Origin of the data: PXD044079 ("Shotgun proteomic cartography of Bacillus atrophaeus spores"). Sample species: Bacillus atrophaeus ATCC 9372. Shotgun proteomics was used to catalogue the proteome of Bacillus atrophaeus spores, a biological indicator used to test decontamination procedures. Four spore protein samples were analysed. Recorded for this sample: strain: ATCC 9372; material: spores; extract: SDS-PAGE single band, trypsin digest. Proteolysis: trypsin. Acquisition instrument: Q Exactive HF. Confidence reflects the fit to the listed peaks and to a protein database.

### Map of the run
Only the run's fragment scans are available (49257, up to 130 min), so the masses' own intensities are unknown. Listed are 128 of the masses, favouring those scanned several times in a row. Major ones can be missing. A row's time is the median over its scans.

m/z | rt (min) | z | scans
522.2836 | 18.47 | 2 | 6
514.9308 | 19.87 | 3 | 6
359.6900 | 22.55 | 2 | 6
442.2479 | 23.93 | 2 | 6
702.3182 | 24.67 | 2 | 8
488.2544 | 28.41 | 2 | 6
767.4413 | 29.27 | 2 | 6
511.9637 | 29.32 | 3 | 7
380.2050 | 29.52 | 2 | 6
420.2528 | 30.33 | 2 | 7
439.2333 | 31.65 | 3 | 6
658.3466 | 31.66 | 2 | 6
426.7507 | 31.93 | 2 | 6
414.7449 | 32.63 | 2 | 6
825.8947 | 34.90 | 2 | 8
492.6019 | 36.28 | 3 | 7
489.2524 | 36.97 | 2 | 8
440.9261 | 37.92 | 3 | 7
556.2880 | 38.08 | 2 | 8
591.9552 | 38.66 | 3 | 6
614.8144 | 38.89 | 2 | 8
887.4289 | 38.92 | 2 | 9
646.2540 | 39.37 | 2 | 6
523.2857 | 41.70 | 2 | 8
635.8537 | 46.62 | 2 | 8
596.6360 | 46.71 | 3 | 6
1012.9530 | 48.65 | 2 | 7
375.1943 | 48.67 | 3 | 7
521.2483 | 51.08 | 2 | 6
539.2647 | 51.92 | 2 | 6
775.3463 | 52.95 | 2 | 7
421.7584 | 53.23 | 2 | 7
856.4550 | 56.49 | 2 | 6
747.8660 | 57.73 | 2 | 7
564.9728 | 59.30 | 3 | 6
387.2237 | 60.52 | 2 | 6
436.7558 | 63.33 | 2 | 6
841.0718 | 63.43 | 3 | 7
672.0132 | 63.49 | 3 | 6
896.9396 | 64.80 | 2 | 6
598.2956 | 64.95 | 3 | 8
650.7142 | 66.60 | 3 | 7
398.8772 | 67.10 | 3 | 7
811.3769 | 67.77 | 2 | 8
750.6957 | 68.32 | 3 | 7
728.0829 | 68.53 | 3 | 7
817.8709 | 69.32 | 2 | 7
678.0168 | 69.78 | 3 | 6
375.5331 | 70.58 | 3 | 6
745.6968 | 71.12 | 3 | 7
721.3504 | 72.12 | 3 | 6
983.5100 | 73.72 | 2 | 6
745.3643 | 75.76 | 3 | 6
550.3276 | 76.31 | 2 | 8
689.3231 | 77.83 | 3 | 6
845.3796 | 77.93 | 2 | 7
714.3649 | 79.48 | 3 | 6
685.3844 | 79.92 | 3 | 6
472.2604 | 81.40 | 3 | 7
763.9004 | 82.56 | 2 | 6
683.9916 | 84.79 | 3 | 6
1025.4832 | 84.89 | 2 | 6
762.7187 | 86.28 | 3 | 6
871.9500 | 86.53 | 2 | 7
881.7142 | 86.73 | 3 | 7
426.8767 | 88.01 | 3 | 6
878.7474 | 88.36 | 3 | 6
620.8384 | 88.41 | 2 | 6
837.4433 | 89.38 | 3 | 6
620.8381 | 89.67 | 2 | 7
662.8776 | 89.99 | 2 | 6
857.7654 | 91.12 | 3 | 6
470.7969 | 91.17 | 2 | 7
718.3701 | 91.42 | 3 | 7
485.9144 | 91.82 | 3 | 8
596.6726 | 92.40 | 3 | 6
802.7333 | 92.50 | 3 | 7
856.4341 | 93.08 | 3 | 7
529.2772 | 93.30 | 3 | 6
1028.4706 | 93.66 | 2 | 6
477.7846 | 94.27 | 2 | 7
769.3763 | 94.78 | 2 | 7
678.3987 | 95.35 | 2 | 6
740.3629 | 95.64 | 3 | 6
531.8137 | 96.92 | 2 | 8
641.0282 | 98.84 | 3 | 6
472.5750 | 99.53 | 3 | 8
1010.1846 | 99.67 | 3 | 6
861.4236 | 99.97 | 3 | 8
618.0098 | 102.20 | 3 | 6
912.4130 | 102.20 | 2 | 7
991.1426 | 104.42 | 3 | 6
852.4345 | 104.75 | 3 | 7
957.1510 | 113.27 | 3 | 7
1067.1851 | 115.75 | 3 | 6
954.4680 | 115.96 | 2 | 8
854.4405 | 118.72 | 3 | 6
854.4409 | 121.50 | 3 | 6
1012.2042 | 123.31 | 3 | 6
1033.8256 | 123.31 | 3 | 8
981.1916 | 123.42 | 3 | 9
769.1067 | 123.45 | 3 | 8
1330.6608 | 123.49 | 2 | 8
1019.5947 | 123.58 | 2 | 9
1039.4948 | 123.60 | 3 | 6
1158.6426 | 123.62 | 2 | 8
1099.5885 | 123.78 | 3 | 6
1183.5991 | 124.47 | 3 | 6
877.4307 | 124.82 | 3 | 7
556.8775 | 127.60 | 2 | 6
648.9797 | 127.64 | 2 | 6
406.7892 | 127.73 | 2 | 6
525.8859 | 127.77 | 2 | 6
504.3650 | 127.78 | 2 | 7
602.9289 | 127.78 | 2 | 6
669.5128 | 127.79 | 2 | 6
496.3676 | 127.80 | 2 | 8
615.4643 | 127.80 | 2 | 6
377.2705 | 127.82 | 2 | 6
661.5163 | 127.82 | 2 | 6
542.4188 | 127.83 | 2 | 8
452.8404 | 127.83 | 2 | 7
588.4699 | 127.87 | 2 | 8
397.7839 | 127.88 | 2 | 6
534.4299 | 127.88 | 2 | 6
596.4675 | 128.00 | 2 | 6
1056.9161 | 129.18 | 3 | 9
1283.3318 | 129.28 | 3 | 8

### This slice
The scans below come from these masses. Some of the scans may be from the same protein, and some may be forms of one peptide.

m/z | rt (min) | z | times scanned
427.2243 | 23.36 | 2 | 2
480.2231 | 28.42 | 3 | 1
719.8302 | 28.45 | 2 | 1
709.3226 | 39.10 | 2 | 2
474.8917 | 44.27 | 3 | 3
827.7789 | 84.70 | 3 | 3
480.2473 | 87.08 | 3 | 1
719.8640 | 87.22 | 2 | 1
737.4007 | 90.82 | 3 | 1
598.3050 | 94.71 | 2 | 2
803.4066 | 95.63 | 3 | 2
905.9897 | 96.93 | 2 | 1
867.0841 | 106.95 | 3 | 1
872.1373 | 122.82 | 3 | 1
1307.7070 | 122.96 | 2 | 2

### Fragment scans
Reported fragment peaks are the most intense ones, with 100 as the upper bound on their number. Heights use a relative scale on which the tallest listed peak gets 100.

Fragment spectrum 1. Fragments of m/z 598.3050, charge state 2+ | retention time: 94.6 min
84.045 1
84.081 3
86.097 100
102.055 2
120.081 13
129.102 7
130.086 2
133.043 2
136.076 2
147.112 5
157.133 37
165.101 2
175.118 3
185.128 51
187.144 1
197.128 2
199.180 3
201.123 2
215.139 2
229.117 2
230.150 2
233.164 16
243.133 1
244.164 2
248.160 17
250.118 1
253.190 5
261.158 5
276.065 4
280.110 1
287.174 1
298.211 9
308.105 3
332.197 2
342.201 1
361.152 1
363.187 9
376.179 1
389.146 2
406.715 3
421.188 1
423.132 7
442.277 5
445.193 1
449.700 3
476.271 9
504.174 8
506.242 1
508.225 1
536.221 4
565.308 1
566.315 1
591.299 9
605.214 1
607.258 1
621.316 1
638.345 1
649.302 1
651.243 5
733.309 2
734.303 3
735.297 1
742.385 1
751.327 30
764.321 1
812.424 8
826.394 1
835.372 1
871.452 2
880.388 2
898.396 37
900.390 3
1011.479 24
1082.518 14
Identified fragments: y(1) (147.112), y(2) (248.160), y(3) (363.187), y(4) (476.271), y(5) (591.299), y(6) (751.327), y(7) (898.396), y(7)++ (449.700), y(8) (1011.479), y(8)++ (506.242), y(9) (1082.518), b(2) (185.128), b(3) (298.211), y(1)-H2O (129.102), y(1)-NH3 (130.086), y(2)-H2O (230.150), y(6)-NH3 (734.303), y(7)-H2O (880.388), a(2) (157.133), DI-CO internal (201.123), DI internal (229.117), LF-CO internal (233.164), LF internal (261.158), C[+57.0215]D internal (276.065), FC[+57.0215]-CO internal (280.110), FC[+57.0215] internal (308.105), ALF internal (332.197), C[+57.0215]DI internal (389.146), LFC[+57.0215] internal (421.188), FC[+57.0215]D internal (423.132), DIDT internal (445.193), C[+57.0215]DID internal (504.174), K-NH3 immonium (84.081), L/I immonium (86.097), F immonium (120.081), C(cam) immonium (133.043)
Suggested sequence: IALFC[+57.0215]DIDTK
Certainty: almost certain

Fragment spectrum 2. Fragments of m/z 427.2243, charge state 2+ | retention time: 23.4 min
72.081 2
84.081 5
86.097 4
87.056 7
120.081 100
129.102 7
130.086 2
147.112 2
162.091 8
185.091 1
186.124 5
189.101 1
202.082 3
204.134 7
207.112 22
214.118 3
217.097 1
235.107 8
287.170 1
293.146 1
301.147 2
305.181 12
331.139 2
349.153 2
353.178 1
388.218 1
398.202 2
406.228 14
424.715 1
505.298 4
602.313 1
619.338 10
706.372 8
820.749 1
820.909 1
Identified fragments: y(1) (147.112), y(2) (204.134), y(3) (305.181), y(4) (406.228), y(5) (505.298), y(6) (619.338), y(7) (706.372), b(2) (235.107), b(3) (349.153), y(1)-H2O (129.102), y(1)-NH3 (130.086), y(2)-H2O (186.124), y(3)-H2O (287.170), y(4)-H2O (388.218), y(6)-NH3 (602.313), b(2)-H2O (217.097), b(3)-H2O (331.139), a(2) (207.112), SN internal (202.082), NV internal (214.118), V immonium (72.081), K-NH3 immonium (84.081), N immonium (87.056), F immonium (120.081)
Suggested sequence: FSNVTTGK
Certainty: almost certain

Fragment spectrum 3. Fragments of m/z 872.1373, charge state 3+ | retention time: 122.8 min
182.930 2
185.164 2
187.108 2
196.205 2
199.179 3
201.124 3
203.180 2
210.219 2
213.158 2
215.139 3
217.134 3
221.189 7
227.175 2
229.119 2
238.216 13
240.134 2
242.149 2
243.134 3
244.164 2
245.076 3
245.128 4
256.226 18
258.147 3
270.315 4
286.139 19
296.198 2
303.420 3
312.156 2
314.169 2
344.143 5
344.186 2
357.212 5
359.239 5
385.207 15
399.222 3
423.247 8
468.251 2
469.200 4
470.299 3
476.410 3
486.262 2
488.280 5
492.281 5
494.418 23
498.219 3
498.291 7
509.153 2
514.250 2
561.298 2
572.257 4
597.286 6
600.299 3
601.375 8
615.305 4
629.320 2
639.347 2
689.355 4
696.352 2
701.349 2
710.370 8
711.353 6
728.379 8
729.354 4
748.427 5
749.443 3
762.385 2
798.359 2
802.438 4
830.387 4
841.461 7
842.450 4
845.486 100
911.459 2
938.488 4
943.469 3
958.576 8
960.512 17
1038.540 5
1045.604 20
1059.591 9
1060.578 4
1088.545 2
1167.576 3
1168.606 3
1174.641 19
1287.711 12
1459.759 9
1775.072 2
Identified fragments: y(3) (359.239), y(4) (488.280), y(5) (601.375), y(6) (748.427), y(7) (845.486), y(7)++ (423.247), y(8) (958.576), y(9) (1045.604), y(10) (1174.641), y(11) (1287.711), y(13) (1459.759), b(3) (286.139), b(4) (385.207), b(5) (498.291), b(7) (728.379), b(8) (841.461), b(7)-H2O (710.370), b(11)-H2O (1038.540), a(3) (258.147), a(4) (357.212), a(5) (470.299), VI-CO internal (185.164), TV internal (201.124), VI internal (213.158), IT internal (215.139), PF-CO internal (217.134), DI internal (229.119), EI internal (243.134), PF internal (245.128), DVV internal (314.169)
Suggested sequence: ADVVITEIGGTVGDIESLPFLEAIR
Certainty: almost certain

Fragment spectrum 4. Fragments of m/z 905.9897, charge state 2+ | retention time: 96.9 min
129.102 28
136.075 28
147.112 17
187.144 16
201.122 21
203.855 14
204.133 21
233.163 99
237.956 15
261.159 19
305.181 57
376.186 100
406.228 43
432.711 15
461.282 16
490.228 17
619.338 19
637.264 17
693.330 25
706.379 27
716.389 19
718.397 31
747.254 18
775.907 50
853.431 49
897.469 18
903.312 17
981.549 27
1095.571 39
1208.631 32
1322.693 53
Compared with scan 2, the neutral mass is about 957.53 Da heavier. Shared peaks include that scan's y(1), y(2), y(3), y(4), y(6) and y(7).
Identified fragments: y(1) (147.112), y(2) (204.133), y(3) (305.181), y(4) (406.228), y(6) (619.338), y(7) (706.379), y(8) (853.431), y(10) (1095.571), y(12) (1322.693), y(13)++ (718.397), y(14)++ (775.907), b(2) (261.159), b(3) (376.186), b(6) (716.389), y(1)-H2O (129.102), a(2) (233.163), precursor-NH3++ (897.469), VT internal (201.122)
Suggested sequence: FIDINLNKFSNVTTGK
Certainty: almost certain

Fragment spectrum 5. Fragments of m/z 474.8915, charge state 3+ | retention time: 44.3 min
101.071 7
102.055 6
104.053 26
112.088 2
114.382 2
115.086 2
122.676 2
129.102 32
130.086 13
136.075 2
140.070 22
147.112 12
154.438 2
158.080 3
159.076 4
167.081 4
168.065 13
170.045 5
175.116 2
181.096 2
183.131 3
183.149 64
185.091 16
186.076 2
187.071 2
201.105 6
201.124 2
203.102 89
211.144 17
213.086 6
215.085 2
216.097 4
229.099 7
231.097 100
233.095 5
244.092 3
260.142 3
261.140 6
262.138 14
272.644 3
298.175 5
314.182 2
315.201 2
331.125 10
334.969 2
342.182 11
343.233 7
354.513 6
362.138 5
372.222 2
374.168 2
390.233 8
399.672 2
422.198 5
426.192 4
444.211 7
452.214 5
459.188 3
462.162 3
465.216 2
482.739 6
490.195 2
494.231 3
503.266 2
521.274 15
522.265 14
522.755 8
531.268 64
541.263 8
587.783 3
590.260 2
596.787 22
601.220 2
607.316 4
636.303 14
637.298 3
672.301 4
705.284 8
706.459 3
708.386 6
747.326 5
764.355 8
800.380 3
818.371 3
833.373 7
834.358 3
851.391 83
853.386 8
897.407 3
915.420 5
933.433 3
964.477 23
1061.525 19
Identified fragments: y(1) (147.112), y(2) (262.138), y(3) (390.233), y(4) (521.274), y(4)++ (261.140), y(5) (636.303), y(6) (764.355), y(7) (851.391), y(8) (964.477), y(8)++ (482.739), y(9) (1061.525), y(9)++ (531.268), y(9)+++ (354.513), y(10)++ (596.787), b(2) (231.097), b(3) (362.138), b(4) (459.188), y(1)-H2O (129.102), y(1)-NH3 (130.086), y(3)-H2O (372.222), y(4)-H2O (503.266), y(6)-NH3 (747.326), y(6)-NH3++ (374.168), y(7)-H2O (833.373), y(7)-NH3 (834.358), y(9)-H2O++ (522.265), y(9)-NH3++ (522.755), y(10)-H2O++ (587.783), b(2)-H2O (213.086), a(2) (203.102), PI-CO internal (183.149), MP-CO internal (201.105), IS internal (201.124), PI internal (211.144), SQ internal (216.097), MP internal (229.099), QD internal (244.092), MK internal (260.142), PIS internal (298.175), SQD internal (331.125), MPI internal (342.182), ISQD internal (444.211), SQDM internal (462.162), DMKD internal (490.195), PISQD internal (541.263), PISQDM internal (672.301), Q immonium (101.071), E immonium (102.055), M immonium (104.053)
Suggested sequence: TEMPISQDMKDK
Certainty: almost certain

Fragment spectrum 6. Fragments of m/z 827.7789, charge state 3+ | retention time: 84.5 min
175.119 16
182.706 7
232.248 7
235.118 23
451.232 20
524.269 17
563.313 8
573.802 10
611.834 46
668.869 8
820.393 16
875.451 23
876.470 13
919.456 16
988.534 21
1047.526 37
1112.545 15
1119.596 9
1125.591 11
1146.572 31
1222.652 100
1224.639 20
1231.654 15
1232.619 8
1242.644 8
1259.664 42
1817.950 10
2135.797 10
Identified fragments: y(1) (175.119), y(7) (875.451), y(8) (988.534), y(9) (1125.591), y(9)++ (563.313), y(10) (1222.652), y(10)++ (611.834), b(8) (820.393), b(9) (919.456), b(10) (1047.526), b(10)++ (524.269), b(11) (1146.572), b(11)++ (573.802), b(12) (1259.664), b(9)-H2O++ (451.232), b(12)-NH3 (1242.644), PH internal (235.118)
Suggested sequence: RGDYLGGTVQVIPHITNELKDR
Certainty: highly likely

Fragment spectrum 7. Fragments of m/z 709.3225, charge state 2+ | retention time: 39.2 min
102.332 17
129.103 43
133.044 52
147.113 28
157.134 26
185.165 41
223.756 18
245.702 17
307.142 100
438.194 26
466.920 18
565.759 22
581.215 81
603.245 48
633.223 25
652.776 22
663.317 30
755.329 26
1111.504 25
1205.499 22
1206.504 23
Identified fragments: y(1) (147.113), y(2) (307.142), y(5) (663.317), y(9) (1205.499), y(9)++ (603.245), y(10)++ (652.776), b(6) (755.329), b(9) (1111.504), y(1)-H2O (129.103), a(2) (185.165), C(cam) immonium (133.044), y(9) isotope (1206.504)
Suggested sequence: LVC[+57.0215]NHMNLEC[+57.0215]K
Certainty: almost certain

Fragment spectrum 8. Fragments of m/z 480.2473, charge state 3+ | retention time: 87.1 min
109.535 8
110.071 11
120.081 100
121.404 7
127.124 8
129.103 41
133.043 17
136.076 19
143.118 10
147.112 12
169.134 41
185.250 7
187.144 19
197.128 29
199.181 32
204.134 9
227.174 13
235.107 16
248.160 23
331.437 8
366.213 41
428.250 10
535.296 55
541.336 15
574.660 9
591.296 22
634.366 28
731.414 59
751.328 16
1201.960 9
Relative to scan 1, this peptide measures about 243.12 Da heavier. Recurring here: that scan's y(1), y(2), y(5) and y(6). Moved by the same mass: that scan's b(2) to 428.250 (b(4) here), b(3) to 541.336 (b(5) here).
Identified fragments: y(1) (147.112), y(2) (248.160), y(5) (591.296), y(6) (751.328), b(4) (428.250), b(5) (541.336), y(1)-H2O (129.103), F immonium (120.081), C(cam) immonium (133.043)
Suggested sequence: DKIALFC[+57.0215]DIDTK
Certainty: almost certain

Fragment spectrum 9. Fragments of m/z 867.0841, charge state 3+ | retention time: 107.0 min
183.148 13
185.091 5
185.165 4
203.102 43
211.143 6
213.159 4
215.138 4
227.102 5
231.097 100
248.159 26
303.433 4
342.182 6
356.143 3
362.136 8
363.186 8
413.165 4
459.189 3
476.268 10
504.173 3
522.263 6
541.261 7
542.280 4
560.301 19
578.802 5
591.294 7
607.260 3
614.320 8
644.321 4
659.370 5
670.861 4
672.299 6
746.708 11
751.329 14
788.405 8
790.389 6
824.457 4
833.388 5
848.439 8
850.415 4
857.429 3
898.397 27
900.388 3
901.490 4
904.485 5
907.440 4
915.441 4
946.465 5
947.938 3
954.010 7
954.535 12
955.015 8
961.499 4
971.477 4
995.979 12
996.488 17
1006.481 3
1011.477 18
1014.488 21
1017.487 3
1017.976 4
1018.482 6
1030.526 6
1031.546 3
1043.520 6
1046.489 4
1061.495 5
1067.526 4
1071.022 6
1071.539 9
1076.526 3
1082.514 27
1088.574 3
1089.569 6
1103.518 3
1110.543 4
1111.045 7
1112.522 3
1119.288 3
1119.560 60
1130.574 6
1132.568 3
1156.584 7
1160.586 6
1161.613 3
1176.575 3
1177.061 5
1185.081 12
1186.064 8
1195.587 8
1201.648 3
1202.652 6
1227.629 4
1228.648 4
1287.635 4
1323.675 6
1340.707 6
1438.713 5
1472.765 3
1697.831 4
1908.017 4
Compared with scan 8, the neutral mass is about 1160.51 Da heavier. The peaks in common include scan 8's y(2), y(5) and y(6).
Identified fragments: y(2) (248.159), y(3) (363.186), y(4) (476.268), y(5) (591.294), y(6) (751.329), y(7) (898.397), y(8) (1011.477), y(9) (1082.514), y(10) (1195.587), y(11) (1323.675), y(12) (1438.713), y(14) (1697.831), y(17)++ (1014.488), y(18)++ (1071.022), y(19)++ (1119.560), y(19)+++ (746.708), y(20)++ (1185.081), y(20)+++ (790.389), b(2) (231.097), b(3) (362.136), b(4) (459.189), y(19)-NH3++ (1111.045), y(20)-NH3++ (1176.575), b(17)-H2O++ (995.979), a(2) (203.102), PI-CO internal (183.148), PI internal (211.143), MPI internal (342.182), C[+57.0215]DID internal (504.173), PISQD internal (541.261), PISQDM internal (672.299), b(17)-H2O++ isotope (996.488)
Suggested sequence: TEMPISQDMKDKIALFC[+57.0215]DIDTK
Certainty: almost certain

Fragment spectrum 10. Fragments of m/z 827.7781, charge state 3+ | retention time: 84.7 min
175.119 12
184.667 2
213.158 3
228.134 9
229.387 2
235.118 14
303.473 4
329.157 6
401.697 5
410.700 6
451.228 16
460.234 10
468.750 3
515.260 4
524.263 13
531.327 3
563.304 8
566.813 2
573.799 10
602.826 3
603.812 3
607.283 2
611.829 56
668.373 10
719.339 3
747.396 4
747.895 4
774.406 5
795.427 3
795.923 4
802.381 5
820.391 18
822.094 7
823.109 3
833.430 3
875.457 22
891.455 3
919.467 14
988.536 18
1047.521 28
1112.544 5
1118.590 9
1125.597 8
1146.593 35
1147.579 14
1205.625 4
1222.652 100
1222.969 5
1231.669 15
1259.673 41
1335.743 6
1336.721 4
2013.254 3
Same precursor as scan 6 and at about the same time. The peaks in common include that scan's b(12), y(1), y(7), y(8), y(9), y(9)++, y(10) and y(10)++.
Identified fragments: y(1) (175.119), y(4) (531.327), y(6) (774.406), y(7) (875.457), y(8) (988.536), y(9) (1125.597), y(9)++ (563.304), y(10) (1222.652), y(10)++ (611.829), y(11) (1335.743), y(11)++ (668.373), b(3) (329.157), b(7) (719.339), b(8) (820.391), b(8)++ (410.700), b(9) (919.467), b(9)++ (460.234), b(10) (1047.521), b(10)++ (524.263), b(11) (1146.593), b(11)++ (573.799), b(12) (1259.673), b(14)++ (747.396), y(10)-NH3 (1205.625), y(10)-H2O++ (602.826), b(8)-H2O (802.381), b(8)-H2O++ (401.697), b(9)-H2O++ (451.228), b(10)-H2O++ (515.260), b(15)-NH3++ (795.427), a(11) (1118.590), precursor-NH3+++ (822.094), VI internal (213.158), VQ internal (228.134), PH internal (235.118), b(14)++ isotope (747.895), b(15)-NH3++ isotope (795.923)
Suggested sequence: RGDYLGGTVQVIPHITNELKDR
Certainty: almost certain

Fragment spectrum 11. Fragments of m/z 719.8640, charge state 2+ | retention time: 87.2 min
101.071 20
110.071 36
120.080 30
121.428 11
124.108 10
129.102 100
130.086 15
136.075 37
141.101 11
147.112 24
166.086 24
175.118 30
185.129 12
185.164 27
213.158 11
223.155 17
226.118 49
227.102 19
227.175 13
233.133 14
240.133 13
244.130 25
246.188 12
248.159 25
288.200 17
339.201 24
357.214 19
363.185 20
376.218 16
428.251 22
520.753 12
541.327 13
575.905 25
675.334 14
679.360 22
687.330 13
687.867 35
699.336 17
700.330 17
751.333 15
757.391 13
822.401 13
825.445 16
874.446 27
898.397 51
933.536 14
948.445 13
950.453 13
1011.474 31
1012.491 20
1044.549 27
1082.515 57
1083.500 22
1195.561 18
The same neutral mass as scan 8, at another charge and at about the same time. Shared peaks include that scan's b(4), b(5), y(1), y(2) and y(6).
Identified fragments: y(1) (147.112), y(2) (248.159), y(3) (363.185), y(6) (751.333), y(7) (898.397), y(8) (1011.474), y(9) (1082.515), b(2) (244.130), b(3) (357.214), b(4) (428.251), b(5) (541.327), y(1)-H2O (129.102), y(1)-NH3 (130.086), b(2)-H2O (226.118), b(2)-NH3 (227.102), b(3)-H2O (339.201), F immonium (120.080)
Suggested sequence: DKIALFC[+57.0215]DIDTK
Certainty: almost certain

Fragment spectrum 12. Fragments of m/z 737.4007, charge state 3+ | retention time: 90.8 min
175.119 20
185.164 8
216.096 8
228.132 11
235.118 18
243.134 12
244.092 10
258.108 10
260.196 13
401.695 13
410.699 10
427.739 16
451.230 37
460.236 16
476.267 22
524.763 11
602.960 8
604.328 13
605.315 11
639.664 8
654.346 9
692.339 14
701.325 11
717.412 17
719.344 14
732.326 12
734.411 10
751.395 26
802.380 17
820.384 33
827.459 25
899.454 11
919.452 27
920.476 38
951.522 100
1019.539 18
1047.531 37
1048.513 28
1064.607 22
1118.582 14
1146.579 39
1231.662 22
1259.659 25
Compared with scan 10, the neutral mass is about 271.13 Da lighter. Recurring here: scan 10's b(7), b(8), b(8)++, b(9), b(9)++, b(10), b(11) and b(12). Shifted by that mass, divided by the ion's charge: that scan's y(4) to 260.196 (y(2) here), y(7) to 604.328 (y(5) here), y(8) to 717.412 (y(6) here), y(9)++ to 427.739 (y(7)++ here), y(10) to 951.522 (y(8) here).
Identified fragments: y(2) (260.196), y(5) (604.328), y(6) (717.412), y(7)++ (427.739), y(8) (951.522), y(8)++ (476.267), y(9) (1064.607), b(5) (605.315), b(7) (719.344), b(8) (820.384), b(8)++ (410.699), b(9) (919.452), b(9)++ (460.236), b(10) (1047.531), b(11) (1146.579), b(12) (1259.659), b(7)-H2O (701.325), b(8)-H2O (802.380), b(8)-H2O++ (401.695), b(9)-H2O++ (451.230), TN internal (216.096), VQ internal (228.132), PH internal (235.118), EL internal (243.134), NE internal (244.092), PHITNE internal (692.339)
Suggested sequence: RGDYLGGTVQVIPHITNELK
Certainty: almost certain

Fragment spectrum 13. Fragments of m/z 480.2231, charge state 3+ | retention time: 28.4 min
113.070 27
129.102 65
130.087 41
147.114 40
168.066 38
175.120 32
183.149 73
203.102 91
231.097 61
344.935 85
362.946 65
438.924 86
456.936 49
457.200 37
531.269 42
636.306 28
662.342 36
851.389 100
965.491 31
Compared with scan 5, this peptide measures about 15.99 Da heavier. The peaks in common include that scan's b(2), y(1), y(5), y(7) and y(9)++.
Identified fragments: y(1) (147.114), y(5) (636.306), y(7) (851.389), y(9)++ (531.269), b(2) (231.097), y(1)-H2O (129.102), y(1)-NH3 (130.087), a(2) (203.102)
Suggested sequence: TEM[+15.9949]PISQDMKDK
Certainty: highly likely

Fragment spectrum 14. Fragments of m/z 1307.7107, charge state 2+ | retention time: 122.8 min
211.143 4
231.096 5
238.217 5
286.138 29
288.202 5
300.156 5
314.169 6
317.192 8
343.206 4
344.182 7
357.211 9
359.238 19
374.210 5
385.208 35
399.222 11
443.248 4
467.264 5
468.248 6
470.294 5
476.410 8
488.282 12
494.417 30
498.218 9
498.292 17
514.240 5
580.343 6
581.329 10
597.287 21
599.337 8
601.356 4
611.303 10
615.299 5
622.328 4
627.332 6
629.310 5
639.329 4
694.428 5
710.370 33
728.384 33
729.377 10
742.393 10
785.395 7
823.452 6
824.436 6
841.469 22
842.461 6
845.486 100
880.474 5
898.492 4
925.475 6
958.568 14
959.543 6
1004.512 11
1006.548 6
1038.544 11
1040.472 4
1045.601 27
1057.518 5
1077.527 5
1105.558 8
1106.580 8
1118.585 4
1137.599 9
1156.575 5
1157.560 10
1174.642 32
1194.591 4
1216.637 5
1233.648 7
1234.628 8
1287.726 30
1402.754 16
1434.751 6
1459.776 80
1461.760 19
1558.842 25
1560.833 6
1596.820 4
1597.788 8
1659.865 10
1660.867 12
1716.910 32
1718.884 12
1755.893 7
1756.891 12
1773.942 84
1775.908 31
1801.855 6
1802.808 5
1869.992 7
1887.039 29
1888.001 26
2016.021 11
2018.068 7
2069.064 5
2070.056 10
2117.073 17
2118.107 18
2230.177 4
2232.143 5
Same neutral mass as scan 3, in a different charge state and at about the same time. Shared peaks include that scan's y(3), y(4), y(7), y(8), y(9), y(10), y(11) and y(13).
Identified fragments: y(2) (288.202), y(3) (359.238), y(4) (488.282), y(5) (601.356), y(7) (845.486), y(8) (958.568), y(9) (1045.601), y(10) (1174.642), y(11) (1287.726), y(12) (1402.754), y(13) (1459.776), y(14) (1558.842), y(15) (1659.865), y(16) (1716.910), y(17) (1773.942), y(18) (1887.039), y(21) (2230.177), b(3) (286.138), b(4) (385.208), b(5) (498.292), b(6) (599.337), b(7) (728.384), b(8) (841.469), b(9) (898.492), y(17)-NH3 (1756.891), y(18)-NH3 (1869.992), y(21)-H2O++ (1106.580), b(6)-H2O (581.329), b(7)-H2O (710.370), b(8)-H2O (823.452), b(9)-H2O (880.474), b(11)-H2O (1038.544), b(12)-H2O (1137.599), a(4) (357.211), a(5) (470.294), LP internal (211.143), TE internal (231.096), EIG internal (300.156), DVV internal (314.169), ITE internal (344.182), VITE internal (443.248), y(15) isotope (1660.867)
Suggested sequence: ADVVITEIGGTVGDIESLPFLEAIR
Certainty: highly likely

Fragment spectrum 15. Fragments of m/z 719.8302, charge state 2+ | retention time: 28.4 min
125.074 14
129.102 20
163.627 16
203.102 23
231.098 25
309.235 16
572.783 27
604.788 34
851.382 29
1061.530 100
Relative to scan 5, the neutral mass is about 15.99 Da heavier. The peaks in common include that scan's b(2), y(7) and y(9). Moved by the same mass, divided by the ion's charge: scan 5's y(10)++ to 604.788.
Identified fragments: y(7) (851.382), y(9) (1061.530), y(10)++ (604.788), b(2) (231.098), y(1)-H2O (129.102), y(10)-CH4SO++ (572.783), a(2) (203.102)
Suggested sequence: TEM[+15.9949]PISQDMKDK
Certainty: highly likely

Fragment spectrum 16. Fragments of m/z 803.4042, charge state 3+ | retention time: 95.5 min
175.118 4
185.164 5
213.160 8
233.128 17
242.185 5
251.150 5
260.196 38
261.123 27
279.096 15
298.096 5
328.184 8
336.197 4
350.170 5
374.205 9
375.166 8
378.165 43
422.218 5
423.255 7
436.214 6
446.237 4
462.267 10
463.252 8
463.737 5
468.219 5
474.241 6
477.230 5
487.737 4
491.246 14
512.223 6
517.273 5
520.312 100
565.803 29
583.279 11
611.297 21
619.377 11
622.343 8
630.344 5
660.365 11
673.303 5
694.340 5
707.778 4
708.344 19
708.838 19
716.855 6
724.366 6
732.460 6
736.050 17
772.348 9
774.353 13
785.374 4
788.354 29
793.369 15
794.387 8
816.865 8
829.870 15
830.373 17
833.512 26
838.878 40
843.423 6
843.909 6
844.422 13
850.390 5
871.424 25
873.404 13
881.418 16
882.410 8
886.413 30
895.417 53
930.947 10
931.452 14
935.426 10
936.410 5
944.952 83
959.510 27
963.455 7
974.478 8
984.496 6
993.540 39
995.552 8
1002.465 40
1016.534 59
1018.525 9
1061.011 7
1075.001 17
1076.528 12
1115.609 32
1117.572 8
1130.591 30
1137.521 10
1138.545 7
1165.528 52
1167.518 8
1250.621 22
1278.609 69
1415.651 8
Identified fragments: y(2) (260.196), y(3) (423.255), y(4) (520.312), y(5) (619.377), y(6) (732.460), y(7) (833.512), y(8) (993.540), y(9) (1130.591), y(9)++ (565.803), y(10)++ (622.343), y(16)++ (1018.525), y(18)+++ (736.050), b(7) (772.348), b(8) (871.424), b(8)++ (436.214), b(9) (1002.465), b(10) (1165.528), b(11) (1278.609), b(12) (1415.651), b(12)++ (708.344), b(13)++ (788.354), b(14)++ (838.878), b(15)++ (895.417), b(16)++ (944.952), b(18)++ (1075.001), y(2)-H2O (242.185), b(7)-NH3++ (378.165), b(14)-H2O++ (829.870), b(14)-NH3++ (830.373), b(15)-H2O++ (886.413), a(8) (843.423), a(11) (1250.621), LV-CO internal (185.164), LV internal (213.160), PY-CO internal (233.128), IH internal (251.150), PY internal (261.123), HC[+57.0215] internal (298.096), PYI internal (374.205), C[+57.0215]TL internal (375.166), IHC[+57.0215]T internal (512.223)
Suggested sequence: SDIGRENVMYIHC[+57.0215]TLVPYIK
Certainty: highly likely

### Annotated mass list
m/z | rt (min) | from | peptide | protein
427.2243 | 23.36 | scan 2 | FSNVTTGK | pyrG
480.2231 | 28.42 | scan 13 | TEM[+15.9949]PISQDMKDK | pyrG
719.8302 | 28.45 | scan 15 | TEM[+15.9949]PISQDMKDK | pyrG
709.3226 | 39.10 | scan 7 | LVC[+57.0215]NHMNLEC[+57.0215]K | pyrG
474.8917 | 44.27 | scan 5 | TEMPISQDMKDK | pyrG
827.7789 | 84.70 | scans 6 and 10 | RGDYLGGTVQVIPHITNELKDR | pyrG
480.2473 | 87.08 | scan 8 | DKIALFC[+57.0215]DIDTK | pyrG
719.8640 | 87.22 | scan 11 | DKIALFC[+57.0215]DIDTK | pyrG
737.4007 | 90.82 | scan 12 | RGDYLGGTVQVIPHITNELK | pyrG
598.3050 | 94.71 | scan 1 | IALFC[+57.0215]DIDTK | pyrG
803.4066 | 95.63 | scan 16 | SDIGRENVMYIHC[+57.0215]TLVPYIK | pyrG
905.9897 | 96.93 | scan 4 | FIDINLNKFSNVTTGK | pyrG
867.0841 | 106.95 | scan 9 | TEMPISQDMKDKIALFC[+57.0215]DIDTK | pyrG
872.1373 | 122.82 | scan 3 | ADVVITEIGGTVGDIESLPFLEAIR | pyrG
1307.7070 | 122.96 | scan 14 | ADVVITEIGGTVGDIESLPFLEAIR | pyrG

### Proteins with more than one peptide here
- Scans 1, 2, 3, 4, 5, 6, 7, 8, 9, 10, 11, 12, 13, 14, 15 and 16: 11 peptides of CTP synthase (pyrG, A0ABN3ZDM4). These scans cover residues 78-93, 104-125, 135-159, 163-182, 213-234 and 260-270 of its 535 residues.